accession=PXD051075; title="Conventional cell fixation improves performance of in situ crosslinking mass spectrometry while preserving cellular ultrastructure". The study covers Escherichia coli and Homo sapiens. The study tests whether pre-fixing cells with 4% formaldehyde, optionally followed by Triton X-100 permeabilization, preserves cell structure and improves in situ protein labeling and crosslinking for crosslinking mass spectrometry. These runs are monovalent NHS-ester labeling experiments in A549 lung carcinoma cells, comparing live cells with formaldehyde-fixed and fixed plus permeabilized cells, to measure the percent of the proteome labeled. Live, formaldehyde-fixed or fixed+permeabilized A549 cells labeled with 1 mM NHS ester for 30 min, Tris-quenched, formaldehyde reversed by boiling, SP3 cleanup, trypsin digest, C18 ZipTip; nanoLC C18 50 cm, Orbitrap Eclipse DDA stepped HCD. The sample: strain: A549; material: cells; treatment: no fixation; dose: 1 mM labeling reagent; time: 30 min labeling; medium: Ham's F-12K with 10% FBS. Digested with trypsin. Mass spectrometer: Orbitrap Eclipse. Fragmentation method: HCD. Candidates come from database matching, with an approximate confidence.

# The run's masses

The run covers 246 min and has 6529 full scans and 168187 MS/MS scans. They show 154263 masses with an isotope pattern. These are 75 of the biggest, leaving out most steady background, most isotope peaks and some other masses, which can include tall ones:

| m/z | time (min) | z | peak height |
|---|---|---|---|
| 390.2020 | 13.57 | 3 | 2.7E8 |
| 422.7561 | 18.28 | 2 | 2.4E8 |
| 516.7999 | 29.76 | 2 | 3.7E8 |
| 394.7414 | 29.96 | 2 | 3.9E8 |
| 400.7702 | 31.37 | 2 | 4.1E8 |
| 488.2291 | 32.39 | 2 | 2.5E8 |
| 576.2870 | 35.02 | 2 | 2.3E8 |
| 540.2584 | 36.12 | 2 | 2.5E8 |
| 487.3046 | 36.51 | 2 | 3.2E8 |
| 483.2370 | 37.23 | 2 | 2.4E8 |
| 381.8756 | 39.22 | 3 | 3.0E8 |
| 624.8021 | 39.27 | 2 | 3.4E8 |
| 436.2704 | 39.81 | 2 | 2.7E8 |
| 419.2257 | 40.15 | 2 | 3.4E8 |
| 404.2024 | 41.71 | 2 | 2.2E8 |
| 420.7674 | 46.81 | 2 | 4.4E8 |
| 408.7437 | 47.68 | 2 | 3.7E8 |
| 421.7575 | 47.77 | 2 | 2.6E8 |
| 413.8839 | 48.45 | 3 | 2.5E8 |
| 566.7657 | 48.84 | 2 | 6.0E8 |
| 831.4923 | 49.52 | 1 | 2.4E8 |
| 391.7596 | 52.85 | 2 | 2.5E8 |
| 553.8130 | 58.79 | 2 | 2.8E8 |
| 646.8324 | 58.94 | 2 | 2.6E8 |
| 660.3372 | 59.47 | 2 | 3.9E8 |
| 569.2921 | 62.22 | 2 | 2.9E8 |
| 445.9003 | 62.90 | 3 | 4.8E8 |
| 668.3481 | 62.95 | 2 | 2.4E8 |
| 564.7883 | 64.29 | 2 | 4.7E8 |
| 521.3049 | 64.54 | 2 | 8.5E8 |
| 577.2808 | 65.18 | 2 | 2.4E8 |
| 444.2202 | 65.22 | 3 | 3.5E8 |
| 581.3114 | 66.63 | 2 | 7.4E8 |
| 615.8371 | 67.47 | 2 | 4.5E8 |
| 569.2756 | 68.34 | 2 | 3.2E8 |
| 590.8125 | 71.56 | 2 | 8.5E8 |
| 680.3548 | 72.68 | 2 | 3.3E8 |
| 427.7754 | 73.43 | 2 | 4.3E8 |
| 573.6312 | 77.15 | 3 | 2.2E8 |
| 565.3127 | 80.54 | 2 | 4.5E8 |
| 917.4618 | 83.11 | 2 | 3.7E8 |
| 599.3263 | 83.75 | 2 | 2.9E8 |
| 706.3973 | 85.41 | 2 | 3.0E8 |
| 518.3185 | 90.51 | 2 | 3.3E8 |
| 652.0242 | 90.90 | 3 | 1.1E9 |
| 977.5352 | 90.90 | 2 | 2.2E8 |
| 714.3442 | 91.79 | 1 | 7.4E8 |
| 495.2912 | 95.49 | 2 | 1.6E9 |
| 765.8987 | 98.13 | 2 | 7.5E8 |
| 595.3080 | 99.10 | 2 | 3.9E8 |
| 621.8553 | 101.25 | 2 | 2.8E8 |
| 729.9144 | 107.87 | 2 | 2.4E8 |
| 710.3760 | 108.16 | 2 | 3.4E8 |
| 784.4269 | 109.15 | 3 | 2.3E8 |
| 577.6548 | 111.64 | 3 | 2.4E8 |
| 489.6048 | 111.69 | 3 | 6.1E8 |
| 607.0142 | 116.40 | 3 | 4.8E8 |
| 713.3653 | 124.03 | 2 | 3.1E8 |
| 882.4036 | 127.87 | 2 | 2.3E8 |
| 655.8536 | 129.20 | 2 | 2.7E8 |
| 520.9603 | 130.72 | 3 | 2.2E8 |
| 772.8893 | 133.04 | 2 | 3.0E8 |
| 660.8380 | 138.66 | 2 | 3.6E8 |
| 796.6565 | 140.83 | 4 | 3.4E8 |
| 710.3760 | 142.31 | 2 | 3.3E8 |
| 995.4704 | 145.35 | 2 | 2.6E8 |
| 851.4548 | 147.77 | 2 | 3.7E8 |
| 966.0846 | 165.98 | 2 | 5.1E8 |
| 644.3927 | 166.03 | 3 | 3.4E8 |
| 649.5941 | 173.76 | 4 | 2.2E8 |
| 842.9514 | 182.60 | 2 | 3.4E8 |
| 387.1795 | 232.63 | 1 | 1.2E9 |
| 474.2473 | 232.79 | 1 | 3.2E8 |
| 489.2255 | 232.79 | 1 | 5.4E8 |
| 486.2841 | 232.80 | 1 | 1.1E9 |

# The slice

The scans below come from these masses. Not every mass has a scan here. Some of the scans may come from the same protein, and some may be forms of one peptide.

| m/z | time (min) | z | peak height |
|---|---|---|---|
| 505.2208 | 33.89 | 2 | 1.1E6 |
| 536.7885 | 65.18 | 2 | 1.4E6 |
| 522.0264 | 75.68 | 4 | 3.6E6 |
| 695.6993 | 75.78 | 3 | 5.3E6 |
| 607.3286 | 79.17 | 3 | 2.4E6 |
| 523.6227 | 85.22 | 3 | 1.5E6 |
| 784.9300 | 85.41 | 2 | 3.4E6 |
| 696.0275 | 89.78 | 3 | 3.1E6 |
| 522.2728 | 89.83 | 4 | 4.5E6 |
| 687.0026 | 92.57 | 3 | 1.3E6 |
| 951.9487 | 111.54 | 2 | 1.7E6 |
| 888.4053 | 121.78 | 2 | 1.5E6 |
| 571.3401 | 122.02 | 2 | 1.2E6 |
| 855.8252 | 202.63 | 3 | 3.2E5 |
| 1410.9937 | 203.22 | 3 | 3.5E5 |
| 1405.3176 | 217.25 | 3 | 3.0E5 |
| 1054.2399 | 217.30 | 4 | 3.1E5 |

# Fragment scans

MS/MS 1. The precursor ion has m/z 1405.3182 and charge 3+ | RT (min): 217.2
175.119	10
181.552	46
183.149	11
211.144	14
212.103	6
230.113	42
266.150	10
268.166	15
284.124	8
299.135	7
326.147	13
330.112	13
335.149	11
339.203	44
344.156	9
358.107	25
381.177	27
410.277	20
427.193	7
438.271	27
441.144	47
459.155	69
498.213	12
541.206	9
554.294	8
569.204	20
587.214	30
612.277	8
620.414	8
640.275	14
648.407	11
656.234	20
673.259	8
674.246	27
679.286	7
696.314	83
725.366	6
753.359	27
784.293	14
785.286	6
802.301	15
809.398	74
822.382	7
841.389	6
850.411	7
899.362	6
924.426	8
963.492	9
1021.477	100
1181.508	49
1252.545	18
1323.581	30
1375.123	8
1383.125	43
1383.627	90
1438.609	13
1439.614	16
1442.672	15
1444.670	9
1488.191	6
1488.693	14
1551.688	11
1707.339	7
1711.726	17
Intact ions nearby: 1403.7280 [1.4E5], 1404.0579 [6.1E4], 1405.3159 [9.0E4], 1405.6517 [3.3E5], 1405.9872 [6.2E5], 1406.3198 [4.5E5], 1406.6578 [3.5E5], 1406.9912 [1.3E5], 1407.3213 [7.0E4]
Best match: C(pyrocam)DVTQSQPLGAVPLPPADC(cam)VLSTLC(cam)LDAAC(cam)PDLPTYC(cam)R (prob. 70%); else something unlisted (prob. 30%)
Source protein: Nicotinamide N-methyltransferase (NNMT, P40261), if the peptide is right
Ion assignments: y8 1021.48, y24^2 M+1 1383.63, y5 696.31, y6 809.40, b4 459.16, y9 1181.51, b4-18 441.14, int. QPL 339.20, y24^2 1383.13, int. TQ 230.11, y11 1323.58, b5 587.21, int. PPAD 381.18, int. PLGAV 438.27, b6 674.25, b3 358.11, b5-18 569.20, b6-18 656.23, y10 1252.55, y14 1711.73, y12 M+1 1439.61, b7 802.30, int. PLG 268.17, int. PL 211.14, y26^2 M+1 1488.69, int. PPADC(cam)V 640.28, b7-18 784.29, a3 330.11, y12 1438.61, int. QSQ-18 326.15, y3 498.21, int. PL-28 183.15, y13 1551.69, y2 335.15, int. PPA 266.15, y1 175.12, int. PPADC(cam) 541.21, int. QSQ 344.16, int. PAD 284.12, y7 924.43, y5-17 679.29, int. TQ-18 212.10, b8 899.36, y26^2 1488.19

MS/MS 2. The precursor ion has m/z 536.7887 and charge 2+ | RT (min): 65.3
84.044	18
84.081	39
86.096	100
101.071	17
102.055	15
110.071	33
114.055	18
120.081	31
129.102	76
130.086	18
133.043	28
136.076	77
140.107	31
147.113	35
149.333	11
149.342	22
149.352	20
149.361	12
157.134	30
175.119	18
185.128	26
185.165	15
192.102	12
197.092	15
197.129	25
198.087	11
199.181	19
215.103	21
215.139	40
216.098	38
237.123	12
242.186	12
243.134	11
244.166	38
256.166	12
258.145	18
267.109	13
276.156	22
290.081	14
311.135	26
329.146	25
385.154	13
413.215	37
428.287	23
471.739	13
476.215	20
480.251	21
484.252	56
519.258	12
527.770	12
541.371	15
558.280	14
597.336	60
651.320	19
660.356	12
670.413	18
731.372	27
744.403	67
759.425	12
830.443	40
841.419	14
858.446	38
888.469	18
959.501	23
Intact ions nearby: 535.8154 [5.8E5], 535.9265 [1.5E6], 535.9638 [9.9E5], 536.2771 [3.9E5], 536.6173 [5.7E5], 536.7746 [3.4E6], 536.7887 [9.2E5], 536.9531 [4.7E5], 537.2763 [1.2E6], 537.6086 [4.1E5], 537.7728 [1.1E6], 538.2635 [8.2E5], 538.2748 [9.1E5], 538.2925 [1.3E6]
Best match: ELC(cam)ELK(prop)PK (prob. 90%)
Source protein: Cysteine and histidine-rich domain-containing protein 1 (CHORDC1, Q9UHD1)
Ion assignments: immonium L/I 86.10, y1-18 129.10, a2 215.14, y6 830.44, immonium K-17 84.08, y2 244.17, y1 147.11, immonium C(cam) 133.04, y3 428.29, immonium E-18 84.04, y5 670.41, y1-17 130.09, y4 541.37, a1 102.06, b3-18 385.15, b2 243.13

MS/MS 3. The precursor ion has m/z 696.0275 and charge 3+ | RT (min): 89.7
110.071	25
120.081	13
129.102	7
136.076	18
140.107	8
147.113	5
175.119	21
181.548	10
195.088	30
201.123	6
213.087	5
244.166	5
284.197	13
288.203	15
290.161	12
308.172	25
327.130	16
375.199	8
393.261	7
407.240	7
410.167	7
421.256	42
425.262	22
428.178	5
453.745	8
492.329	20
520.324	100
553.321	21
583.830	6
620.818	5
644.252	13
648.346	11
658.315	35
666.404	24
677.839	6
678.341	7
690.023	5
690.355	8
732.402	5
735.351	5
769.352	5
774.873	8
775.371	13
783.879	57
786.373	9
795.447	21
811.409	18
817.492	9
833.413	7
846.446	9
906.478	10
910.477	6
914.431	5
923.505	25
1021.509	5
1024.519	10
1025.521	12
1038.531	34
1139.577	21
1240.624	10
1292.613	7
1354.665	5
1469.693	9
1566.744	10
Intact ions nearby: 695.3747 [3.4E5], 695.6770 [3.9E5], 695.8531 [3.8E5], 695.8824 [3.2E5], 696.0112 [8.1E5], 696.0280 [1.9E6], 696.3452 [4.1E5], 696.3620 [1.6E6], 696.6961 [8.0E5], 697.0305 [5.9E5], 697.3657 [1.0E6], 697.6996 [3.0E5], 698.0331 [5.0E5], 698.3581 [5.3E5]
Best match: HGLLVPN(deam)NTTDQELQHIR (prob. 98%)
Source protein: Eukaryotic translation initiation factor 6 (EIF6, P56537)
Ion assignments: b5 520.32, y13^2 783.88, b4 421.26, y8 1038.53, b2 195.09, b3 308.17, immonium H 110.07, y7 923.51, y5 666.40, y3 425.26, y9 1139.58, y1 175.12, y4 553.32, y6 795.45, a5 492.33, int. PN(deam)N 327.13, y2 288.20, y13-17^2 775.37, int. PN(deam)NTTD 644.25, int. GLL 284.20, b3-18 290.16, y7-17 906.48, y13 1566.74, y10 1240.62, y12 1469.69, b8 846.45, y7-17^2 453.75, parent-17^3 690.36, y13-18^2 774.87, a4 393.26, y14^2 833.41, y11^2 M+1 678.34, y11^2 677.84, int. PN(deam) 213.09, parent-18^3 690.02, b7 732.40, int. PN(deam)NT 428.18, y10^2 620.82, y12^2 735.35, y11 1354.67, y8-17 1021.51

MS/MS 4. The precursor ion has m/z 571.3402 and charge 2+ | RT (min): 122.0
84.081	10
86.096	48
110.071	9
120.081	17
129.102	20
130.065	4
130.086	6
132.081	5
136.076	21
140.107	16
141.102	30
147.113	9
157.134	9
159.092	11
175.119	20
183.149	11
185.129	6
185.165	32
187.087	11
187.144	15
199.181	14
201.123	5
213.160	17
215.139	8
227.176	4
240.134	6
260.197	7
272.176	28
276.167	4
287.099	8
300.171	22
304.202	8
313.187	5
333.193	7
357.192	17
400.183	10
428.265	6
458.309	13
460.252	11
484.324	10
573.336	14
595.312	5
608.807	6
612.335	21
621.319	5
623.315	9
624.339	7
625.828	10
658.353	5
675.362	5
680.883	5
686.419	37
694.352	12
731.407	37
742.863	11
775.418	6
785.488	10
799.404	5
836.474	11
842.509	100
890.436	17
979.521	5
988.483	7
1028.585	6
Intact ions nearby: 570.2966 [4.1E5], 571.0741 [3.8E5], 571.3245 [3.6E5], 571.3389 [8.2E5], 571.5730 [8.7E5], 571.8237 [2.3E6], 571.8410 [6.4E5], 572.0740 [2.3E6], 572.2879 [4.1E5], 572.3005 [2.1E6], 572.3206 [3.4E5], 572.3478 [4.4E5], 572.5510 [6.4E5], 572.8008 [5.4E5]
Best match: LWGVIDVK(prop)R (prob. 90%)
Source protein: Cysteine and histidine-rich domain-containing protein 1 (CHORDC1, Q9UHD1)
Ion assignments: y7 842.51, immonium L/I 86.10, y5 686.42, a2 272.18, b2 300.17, y1 175.12, b3 357.19, y4 573.34, y3 458.31, immonium W 159.09, y6 785.49, y8 1028.59

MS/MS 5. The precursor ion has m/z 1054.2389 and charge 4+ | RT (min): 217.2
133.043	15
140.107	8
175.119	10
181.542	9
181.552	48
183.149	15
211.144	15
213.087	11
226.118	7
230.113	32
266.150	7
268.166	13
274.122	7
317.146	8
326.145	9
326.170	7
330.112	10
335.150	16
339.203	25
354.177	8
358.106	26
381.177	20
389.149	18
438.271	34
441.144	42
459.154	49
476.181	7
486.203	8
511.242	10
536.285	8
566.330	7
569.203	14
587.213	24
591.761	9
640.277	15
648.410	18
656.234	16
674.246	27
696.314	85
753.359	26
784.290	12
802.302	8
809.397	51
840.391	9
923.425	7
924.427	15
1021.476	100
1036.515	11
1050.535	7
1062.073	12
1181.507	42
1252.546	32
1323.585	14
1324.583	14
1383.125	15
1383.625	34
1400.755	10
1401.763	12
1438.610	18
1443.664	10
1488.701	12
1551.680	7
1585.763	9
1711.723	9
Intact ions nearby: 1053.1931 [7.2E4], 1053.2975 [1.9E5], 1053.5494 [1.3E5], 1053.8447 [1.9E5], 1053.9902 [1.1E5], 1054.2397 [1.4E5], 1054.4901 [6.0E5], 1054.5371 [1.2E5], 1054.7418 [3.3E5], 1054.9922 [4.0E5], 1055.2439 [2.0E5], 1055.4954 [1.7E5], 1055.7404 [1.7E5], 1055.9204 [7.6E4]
Best match: C(pyrocam)DVTQSQPLGAVPLPPADC(cam)VLSTLC(cam)LDAAC(cam)PDLPTYC(cam)R (prob. 40%); else something unlisted (prob. 60%)
Source protein: Nicotinamide N-methyltransferase (NNMT, P40261), if the peptide is right
Ion assignments: y8 1021.48, y5 696.31, y6 809.40, b4 459.15, b4-18 441.14, y9 1181.51, y24^2 M+1 1383.63, int. PLGAV 438.27, y10 1252.55, int. TQ 230.11, b6 674.25, b3 358.11, int. QPL 339.20, b5 587.21, int. PPAD 381.18, int. C(cam)LD 389.15, y12 1438.61, b6-18 656.23, y2 335.15, int. PL 211.14, y7 924.43, int. PL-28 183.15, int. PPADC(cam)V 640.28, y24^2 1383.13, immonium C(cam) 133.04, y11 M+1 1324.58, b5-18 569.20, y11 1323.59, int. PLG 268.17, b7-18 784.29, int. PD 213.09, y8^2 511.24, a3 330.11, y1 175.12, y14 1711.72, b7 802.30, int. C(cam)PDL 486.20, int. TQS 317.15, int. PPA 266.15, int. LC(cam) 274.12, int. QP 226.12, y13 1551.68, int. PDL 326.17

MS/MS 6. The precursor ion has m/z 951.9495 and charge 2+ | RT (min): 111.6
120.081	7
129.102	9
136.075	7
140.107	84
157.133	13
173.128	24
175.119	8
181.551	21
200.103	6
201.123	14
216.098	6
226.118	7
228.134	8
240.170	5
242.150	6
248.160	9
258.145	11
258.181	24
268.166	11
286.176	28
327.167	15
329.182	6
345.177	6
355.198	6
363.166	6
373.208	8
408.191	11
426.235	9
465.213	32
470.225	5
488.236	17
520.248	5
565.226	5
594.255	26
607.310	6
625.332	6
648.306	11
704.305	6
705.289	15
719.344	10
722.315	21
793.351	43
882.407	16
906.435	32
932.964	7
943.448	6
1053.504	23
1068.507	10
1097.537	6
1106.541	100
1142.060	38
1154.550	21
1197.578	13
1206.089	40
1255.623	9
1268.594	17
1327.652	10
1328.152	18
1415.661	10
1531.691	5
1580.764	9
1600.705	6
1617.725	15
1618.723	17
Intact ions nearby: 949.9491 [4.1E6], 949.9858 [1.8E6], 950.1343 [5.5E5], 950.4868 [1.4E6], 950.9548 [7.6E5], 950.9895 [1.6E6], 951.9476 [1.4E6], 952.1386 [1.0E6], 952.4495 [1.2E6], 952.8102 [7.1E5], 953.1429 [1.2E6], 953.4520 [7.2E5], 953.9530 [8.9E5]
Best match: K(prop)TSDFNTFLAQEGC(cam)TK (prob. 90%)
Source protein: Cysteine and histidine-rich domain-containing protein 1 (CHORDC1, Q9UHD1)
Ion assignments: y7 793.35, y8 906.44, y4 465.21, b2 286.18, y5 594.26, a2 258.18, y9 1053.50, y6 722.32, y10 1154.55, y14 M+1 1618.72, y11 1268.59, b4 488.24, y14 1617.73, y6-17 705.29, a1 157.13, b2-18 268.17, y3 408.19, y12 1415.66, y2 248.16, y1-18 129.10, b3 373.21, immonium F 120.08, y6-18 704.31, int. AQ 200.10, int. NT 216.10, int. FNT 363.17, y14-17 1600.71, b3-18 355.20, b4-18 470.23

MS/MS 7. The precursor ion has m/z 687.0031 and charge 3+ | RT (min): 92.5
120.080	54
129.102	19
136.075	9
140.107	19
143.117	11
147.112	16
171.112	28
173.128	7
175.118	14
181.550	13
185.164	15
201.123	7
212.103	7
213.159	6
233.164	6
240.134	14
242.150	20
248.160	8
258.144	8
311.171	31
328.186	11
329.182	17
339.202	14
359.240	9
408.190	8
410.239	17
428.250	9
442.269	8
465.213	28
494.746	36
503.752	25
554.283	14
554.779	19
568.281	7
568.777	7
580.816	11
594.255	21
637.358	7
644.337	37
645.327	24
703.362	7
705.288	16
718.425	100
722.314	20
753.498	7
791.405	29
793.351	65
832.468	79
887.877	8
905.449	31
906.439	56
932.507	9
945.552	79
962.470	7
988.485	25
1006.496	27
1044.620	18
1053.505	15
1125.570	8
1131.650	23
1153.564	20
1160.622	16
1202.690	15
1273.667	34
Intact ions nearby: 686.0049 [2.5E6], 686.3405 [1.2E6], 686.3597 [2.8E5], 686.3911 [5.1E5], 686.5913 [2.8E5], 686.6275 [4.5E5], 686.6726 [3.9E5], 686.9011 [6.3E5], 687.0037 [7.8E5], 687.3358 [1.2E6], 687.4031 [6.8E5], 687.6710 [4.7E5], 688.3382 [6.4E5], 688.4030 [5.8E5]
Relative to scan 6, this peptide measures about 156.10 Da heavier. The peaks in common include scan 6's y2, y3, y4, y5, y6, y7, y8 and y9. Shifted by that mass: that scan's b4 to 644.34 (b5 here).
Best match: RK(prop)TSDFNTFLAQEGC(cam)TK (prob. 90%)
Source protein: Cysteine and histidine-rich domain-containing protein 1 (CHORDC1, Q9UHD1)
Ion assignments: y7 793.35, y8 906.44, immonium F 120.08, b5 644.34, b8-18^2 494.75, b7 905.45, b6 791.41, y4 465.21, b8 1006.50, b8-18 988.49, b8^2 503.75, y5 594.26, y6 722.31, b9 1153.56, y1-18 129.10, y1 147.11, y6-17 705.29, y9 1053.51, y3 408.19, y2 248.16, a9 1125.57, b9-17^2 568.78, b9-18^2 568.28

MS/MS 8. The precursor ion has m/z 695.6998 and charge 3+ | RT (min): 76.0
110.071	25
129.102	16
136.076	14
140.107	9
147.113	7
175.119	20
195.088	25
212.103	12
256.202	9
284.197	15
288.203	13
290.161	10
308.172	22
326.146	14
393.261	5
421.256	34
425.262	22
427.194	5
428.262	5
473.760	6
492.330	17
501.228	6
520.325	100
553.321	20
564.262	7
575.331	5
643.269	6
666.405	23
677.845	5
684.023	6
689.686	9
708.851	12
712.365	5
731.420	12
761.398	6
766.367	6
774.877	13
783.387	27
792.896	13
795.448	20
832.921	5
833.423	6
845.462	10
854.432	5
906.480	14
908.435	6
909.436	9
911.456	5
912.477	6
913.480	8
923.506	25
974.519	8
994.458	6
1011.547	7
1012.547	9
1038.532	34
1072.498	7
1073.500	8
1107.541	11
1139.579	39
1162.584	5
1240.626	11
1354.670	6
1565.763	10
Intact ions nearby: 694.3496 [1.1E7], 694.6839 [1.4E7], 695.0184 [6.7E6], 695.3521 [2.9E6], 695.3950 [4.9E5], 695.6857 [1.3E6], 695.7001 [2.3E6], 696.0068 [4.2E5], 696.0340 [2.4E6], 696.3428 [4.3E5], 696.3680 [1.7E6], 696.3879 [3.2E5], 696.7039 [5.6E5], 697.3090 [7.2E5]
Compared with scan 3, the neutral mass is about 0.98 Da lighter. Shared peaks include that scan's y5, y6, y7, y8, y9, y10, y11 and y11^2. Shifted by that mass, divided by the ion's charge: that scan's b7 to 731.42, b8 to 845.46, y13 to 1565.76, y13^2 to 783.39, y14^2 to 832.92.
Best match: HGLLVPNNTTDQELQHIR (prob. 99%)
Source protein: Eukaryotic translation initiation factor 6 (EIF6, P56537)
Ion assignments: b5 520.33, y9 1139.58, b4 421.26, y8 1038.53, y13^2 783.39, immonium H 110.07, b2 195.09, y7 923.51, y5 666.41, y3 425.26, b3 308.17, y6 795.45, y4 553.32, y1 175.12, a5 492.33, int. GLL 284.20, int. PNN 326.15, y7-17 906.48, y2 288.20, y13-17^2 774.88, int. PN 212.10, b7 731.42, y10 1240.63, b3-18 290.16, b8 845.46, y13 1565.76, y17^2 974.52, y14^2 M+1 833.42, int. PNNTTD 643.27, y11 1354.67, b9^2 473.76, y14^2 832.92, a4 393.26, int. PNNT 427.19, b11 1162.58, y11^2 677.85

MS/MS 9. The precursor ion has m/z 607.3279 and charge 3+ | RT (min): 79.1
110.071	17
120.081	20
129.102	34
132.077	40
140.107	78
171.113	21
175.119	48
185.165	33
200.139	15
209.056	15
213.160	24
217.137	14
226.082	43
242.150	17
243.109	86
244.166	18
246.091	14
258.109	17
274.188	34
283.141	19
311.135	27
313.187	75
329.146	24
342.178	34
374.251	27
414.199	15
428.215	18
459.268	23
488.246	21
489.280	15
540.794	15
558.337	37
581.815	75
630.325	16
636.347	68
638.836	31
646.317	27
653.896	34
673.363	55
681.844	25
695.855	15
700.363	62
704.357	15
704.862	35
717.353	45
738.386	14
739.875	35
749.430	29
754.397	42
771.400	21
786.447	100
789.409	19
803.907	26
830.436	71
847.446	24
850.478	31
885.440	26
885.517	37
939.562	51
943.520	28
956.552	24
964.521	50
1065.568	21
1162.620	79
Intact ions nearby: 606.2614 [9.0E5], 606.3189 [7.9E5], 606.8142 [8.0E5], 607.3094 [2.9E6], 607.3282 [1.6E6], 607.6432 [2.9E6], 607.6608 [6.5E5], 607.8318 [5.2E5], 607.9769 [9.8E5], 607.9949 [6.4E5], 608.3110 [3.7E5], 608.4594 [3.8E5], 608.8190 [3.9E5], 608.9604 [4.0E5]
Best match: AGK(prop)VEAQHILASAPTDR (prob. 90%)
Source protein: Pyrroline-5-carboxylate reductase 3 (PYCR3, Q53H96)
Ion assignments: b3 313.19, y8 830.44, y1 175.12, y7 717.35, y14^2 754.40, y13^2 704.86, y9 943.52, y6 646.32, int. EAQ-18 311.14, int. EAQ 329.15, y4 488.25, int. VEAQ 428.22, immonium H 110.07, y10^2 540.79, y13-18^2 695.86

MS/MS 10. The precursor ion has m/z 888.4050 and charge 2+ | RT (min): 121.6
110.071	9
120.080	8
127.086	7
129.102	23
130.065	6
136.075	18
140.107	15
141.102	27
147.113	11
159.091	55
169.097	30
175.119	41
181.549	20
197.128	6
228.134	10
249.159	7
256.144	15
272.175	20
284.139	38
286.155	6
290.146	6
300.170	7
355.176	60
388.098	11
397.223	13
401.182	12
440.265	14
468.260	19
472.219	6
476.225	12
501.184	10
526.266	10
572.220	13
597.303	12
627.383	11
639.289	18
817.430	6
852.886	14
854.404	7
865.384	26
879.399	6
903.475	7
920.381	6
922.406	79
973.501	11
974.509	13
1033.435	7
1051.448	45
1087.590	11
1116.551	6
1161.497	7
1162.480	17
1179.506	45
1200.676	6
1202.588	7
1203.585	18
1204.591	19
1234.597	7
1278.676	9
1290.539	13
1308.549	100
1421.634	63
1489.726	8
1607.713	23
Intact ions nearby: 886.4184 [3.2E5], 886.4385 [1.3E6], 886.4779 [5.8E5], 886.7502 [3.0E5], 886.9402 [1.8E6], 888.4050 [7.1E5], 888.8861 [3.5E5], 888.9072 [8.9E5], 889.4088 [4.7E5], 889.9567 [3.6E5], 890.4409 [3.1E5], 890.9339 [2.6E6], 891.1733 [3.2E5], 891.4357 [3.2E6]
Best match: APWIEQEGPEYWDR (prob. 99%)
Source protein: HLA class I histocompatibility antigen, B alpha chain (HLA-B, P01889)
Ion assignments: y10 1308.55, y7 922.41, y11 1421.63, b3 355.18, immonium W 159.09, y9 1179.51, y8 1051.45, y1 175.12, int. PW 284.14, b2 169.10, a2 141.10, y6 865.38, y12 1607.71, int. WI-28 272.18, b4 468.26, immonium Y 136.08, y4 639.29, y9-17 1162.48, int. PW-28 256.14, y13^2 852.89, a4 440.27, int. PWI 397.22, y10-18 1290.54, y3 476.23, b5 597.30, int. PWIE 526.27, y9-18 1161.50, b7 854.40, y8-18 1033.44, int. WI 300.17, y2 290.15, parent-18^2 879.40

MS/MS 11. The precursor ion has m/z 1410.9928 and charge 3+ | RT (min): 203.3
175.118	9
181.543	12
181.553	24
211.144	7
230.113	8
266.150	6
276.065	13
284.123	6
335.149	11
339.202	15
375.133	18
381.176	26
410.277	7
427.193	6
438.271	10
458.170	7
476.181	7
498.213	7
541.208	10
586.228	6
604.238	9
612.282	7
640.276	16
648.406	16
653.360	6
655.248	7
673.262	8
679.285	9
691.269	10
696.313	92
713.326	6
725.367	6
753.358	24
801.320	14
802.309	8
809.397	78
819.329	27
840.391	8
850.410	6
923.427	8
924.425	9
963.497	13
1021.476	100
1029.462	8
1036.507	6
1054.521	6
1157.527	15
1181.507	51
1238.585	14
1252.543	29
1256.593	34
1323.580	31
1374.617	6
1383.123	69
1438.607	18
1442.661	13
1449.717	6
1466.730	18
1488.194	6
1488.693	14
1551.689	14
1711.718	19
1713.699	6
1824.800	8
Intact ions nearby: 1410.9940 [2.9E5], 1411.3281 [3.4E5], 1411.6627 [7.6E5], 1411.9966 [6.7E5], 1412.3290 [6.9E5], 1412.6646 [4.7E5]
Best match: C(cam)DVTQSQPLGAVPLPPADC(cam)VLSTLC(cam)LDAAC(cam)PDLPTYC(cam)R (prob. 99%)
Source protein: Nicotinamide N-methyltransferase (NNMT, P40261)
Ion assignments: y8 1021.48, y5 696.31, y6 809.40, y24^2 1383.12, y9 1181.51, b12 1256.59, y11 1323.58, y10 1252.54, b7 819.33, int. PPAD 381.18, y14 1711.72, b14 1466.73, b3 375.13, y12 1438.61, int. PPADC(cam)V 640.28, int. QPL 339.20, b11 1157.53, y13 1551.69, b12-18 1238.59, b7-18 801.32, y26^2 M+1 1488.69, b2 276.07, y2 335.15, b6 691.27, int. PPADC(cam) 541.21, int. PLGAV 438.27, b5 604.24, y5-17 679.29, y7 924.43, y1 175.12, b6-18 673.26, int. TQ 230.11, b7-17 802.31, y15 1824.80, b9 1029.46, y3 498.21, b4 476.18, b4-18 458.17, int. PL 211.14, b5-18 586.23, int. PAD 284.12, y24-17^2 1374.62, y26^2 1488.19, int. PPA 266.15

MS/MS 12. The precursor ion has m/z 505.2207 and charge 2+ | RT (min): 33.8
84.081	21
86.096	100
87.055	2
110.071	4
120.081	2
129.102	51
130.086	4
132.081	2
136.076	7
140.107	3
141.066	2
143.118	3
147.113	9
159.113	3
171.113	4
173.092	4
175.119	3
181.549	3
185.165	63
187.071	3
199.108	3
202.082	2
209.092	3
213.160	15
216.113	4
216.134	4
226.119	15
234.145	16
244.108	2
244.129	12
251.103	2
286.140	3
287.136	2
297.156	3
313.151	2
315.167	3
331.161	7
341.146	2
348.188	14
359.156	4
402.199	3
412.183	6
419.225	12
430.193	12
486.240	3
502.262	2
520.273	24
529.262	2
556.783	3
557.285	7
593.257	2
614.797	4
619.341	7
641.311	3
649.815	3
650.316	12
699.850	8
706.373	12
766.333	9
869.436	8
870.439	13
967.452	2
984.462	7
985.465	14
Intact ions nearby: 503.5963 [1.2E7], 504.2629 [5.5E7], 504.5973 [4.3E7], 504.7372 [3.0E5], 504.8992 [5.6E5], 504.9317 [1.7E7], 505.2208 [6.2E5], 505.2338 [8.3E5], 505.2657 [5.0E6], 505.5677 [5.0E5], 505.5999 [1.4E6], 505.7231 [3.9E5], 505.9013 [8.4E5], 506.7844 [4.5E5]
Best match: SGDSQDAGGSK isolated at M+1 (prob. 40%); else something unlisted (prob. 60%)
Ion assignments: y1-18 129.10, immonium K-17 84.08, y2 234.15, y4 348.19, y5 419.23, y1 147.11, y4-17 331.16, y1-17 130.09, y2-18 216.13, y5-17 402.20

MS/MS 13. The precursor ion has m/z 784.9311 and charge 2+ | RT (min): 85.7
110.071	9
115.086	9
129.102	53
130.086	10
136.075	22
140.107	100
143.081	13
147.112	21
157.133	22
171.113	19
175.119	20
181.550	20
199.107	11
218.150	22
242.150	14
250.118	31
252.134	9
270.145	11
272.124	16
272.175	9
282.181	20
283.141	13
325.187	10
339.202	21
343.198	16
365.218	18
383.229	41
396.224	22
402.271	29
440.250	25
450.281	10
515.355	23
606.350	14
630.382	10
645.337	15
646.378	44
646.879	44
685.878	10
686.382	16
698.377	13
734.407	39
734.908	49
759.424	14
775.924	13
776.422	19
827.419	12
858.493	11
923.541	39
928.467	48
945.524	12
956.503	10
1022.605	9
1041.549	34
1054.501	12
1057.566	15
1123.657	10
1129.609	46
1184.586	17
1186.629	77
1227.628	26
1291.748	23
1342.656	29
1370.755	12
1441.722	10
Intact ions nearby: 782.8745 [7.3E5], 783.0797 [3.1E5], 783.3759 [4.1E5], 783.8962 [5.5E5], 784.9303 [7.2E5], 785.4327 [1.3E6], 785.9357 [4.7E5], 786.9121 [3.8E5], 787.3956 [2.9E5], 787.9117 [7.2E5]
Best match: NYPATVHGALLSGLR (prob. 90%)
Source protein: Lysine-specific histone demethylase 1A (KDM1A, O60341)
Ion assignments: y13^2 M+1 646.88, y13^2 646.38, y9 923.54, a2 250.12, y13 1291.75, immonium Y 136.08, y1 175.12, parent-17^2 776.42, parent-18^2 775.92, y11 1123.66, immonium H 110.07, y10 1022.61

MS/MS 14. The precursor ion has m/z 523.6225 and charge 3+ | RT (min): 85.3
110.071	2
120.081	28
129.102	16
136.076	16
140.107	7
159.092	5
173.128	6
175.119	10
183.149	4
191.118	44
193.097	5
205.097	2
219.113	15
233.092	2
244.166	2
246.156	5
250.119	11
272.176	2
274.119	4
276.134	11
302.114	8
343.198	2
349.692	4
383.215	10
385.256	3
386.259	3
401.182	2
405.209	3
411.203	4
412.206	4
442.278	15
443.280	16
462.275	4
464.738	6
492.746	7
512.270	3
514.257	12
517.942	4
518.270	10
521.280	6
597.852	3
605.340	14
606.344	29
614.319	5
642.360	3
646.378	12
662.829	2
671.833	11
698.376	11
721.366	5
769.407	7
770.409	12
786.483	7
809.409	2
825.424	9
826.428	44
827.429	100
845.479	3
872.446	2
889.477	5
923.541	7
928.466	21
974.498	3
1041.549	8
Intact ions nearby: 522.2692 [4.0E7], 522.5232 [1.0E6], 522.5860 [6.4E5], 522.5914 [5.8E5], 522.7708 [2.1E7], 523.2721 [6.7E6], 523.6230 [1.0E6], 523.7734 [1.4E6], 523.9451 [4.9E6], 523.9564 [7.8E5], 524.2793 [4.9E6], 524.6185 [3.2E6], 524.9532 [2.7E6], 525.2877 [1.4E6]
The same neutral mass as scan 13, at another charge and at about the same time. The peaks in common include that scan's y1, y9 and y13^2.
Best match: NYPATVHGALLSGLR (prob. 90%)
Source protein: Lysine-specific histone demethylase 1A (KDM1A, O60341)
Ion assignments: immonium Y 136.08, y13^2 646.38, a2 250.12, y1 175.12, y8 786.48, y9 923.54, y9^2 462.28, parent-17^3 517.94, y12^2 597.85, immonium H 110.07
Probably co-isolated: AFGYYGPLR (2+, m/z 522.27): b2 219.11, b3 276.13, y3 385.26, y4 442.28, y5 605.34, y7 825.42

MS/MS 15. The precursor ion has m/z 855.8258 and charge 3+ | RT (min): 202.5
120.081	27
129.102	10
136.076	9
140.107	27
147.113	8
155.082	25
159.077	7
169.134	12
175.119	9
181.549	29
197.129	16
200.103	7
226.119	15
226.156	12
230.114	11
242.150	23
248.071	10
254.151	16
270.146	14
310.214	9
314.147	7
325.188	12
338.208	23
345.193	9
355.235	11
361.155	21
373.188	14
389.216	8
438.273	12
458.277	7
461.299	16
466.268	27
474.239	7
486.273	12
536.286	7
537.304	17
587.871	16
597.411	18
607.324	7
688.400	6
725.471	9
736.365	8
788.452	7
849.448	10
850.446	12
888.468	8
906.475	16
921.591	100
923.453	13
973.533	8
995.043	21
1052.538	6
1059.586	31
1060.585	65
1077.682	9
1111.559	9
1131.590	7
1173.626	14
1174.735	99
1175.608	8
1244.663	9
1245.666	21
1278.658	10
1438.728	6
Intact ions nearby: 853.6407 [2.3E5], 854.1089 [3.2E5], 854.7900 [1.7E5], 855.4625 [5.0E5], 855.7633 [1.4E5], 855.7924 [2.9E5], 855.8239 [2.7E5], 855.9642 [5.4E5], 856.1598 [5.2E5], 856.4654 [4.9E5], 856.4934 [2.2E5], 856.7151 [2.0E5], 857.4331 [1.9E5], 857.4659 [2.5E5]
Best match: SC(cam)LITFK(prop)PGAFIPGVPVQPVLLR (prob. 90%)
Source protein: Lysophosphatidylcholine acyltransferase 2 (LPCAT2, Q7L5N7)
Ion assignments: y8 921.59, y11 1174.74, immonium F 120.08, b3 361.16, y5 597.41, int. PGV 254.15, y11^2 587.87, y8^2 461.30, b7 906.48, int. PGA 226.12, int. PGAF 373.19, int. FK(prop)PG 486.27, int. QPVL 438.27, int. PVQ 325.19, b2 248.07, b11 1278.66, y10 1077.68, int. PVL 310.21, y6 725.47, y1 175.12, b7-18 888.47, b4 474.24, b10 1131.59

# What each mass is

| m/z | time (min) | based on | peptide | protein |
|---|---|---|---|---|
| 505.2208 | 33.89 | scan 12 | SGDSQDAGGSK isolated at M+1 (only a guess) | - |
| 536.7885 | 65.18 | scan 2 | ELC(cam)ELK(prop)PK | CHORDC1 |
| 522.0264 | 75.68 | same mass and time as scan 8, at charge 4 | HGLLVPNNTTDQELQHIR | EIF6 |
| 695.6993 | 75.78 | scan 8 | HGLLVPNNTTDQELQHIR | EIF6 |
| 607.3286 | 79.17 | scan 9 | AGK(prop)VEAQHILASAPTDR | PYCR3 |
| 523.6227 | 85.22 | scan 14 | NYPATVHGALLSGLR | KDM1A |
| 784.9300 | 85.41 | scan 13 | NYPATVHGALLSGLR | KDM1A |
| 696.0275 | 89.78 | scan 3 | HGLLVPN(deam)NTTDQELQHIR | EIF6 |
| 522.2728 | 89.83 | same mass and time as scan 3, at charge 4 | HGLLVPN(deam)NTTDQELQHIR | EIF6 |
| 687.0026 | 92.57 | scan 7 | RK(prop)TSDFNTFLAQEGC(cam)TK | CHORDC1 |
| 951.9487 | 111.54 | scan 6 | K(prop)TSDFNTFLAQEGC(cam)TK | CHORDC1 |
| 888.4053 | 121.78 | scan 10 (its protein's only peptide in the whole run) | APWIEQEGPEYWDR | HLA-B (rests on one peptide) |
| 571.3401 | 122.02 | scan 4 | LWGVIDVK(prop)R | CHORDC1 |
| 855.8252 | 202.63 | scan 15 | SC(cam)LITFK(prop)PGAFIPGVPVQPVLLR | LPCAT2 |
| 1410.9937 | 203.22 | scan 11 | C(cam)DVTQSQPLGAVPLPPADC(cam)VLSTLC(cam)LDAAC(cam)PDLPTYC(cam)R | NNMT |
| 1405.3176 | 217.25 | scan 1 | C(pyrocam)DVTQSQPLGAVPLPPADC(cam)VLSTLC(cam)LDAAC(cam)PDLPTYC(cam)R (uncertain) | NNMT, if the peptide is right |
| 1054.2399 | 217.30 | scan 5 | C(pyrocam)DVTQSQPLGAVPLPPADC(cam)VLSTLC(cam)LDAAC(cam)PDLPTYC(cam)R (only a guess) | NNMT, if the peptide is right |

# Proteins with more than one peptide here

- Scans 2, 4, 6 and 7: 4 peptides of Cysteine and histidine-rich domain-containing protein 1 (CHORDC1, Q9UHD1). These scans cover residues 84-91, 197-213 and 282-290 of its 332 residues.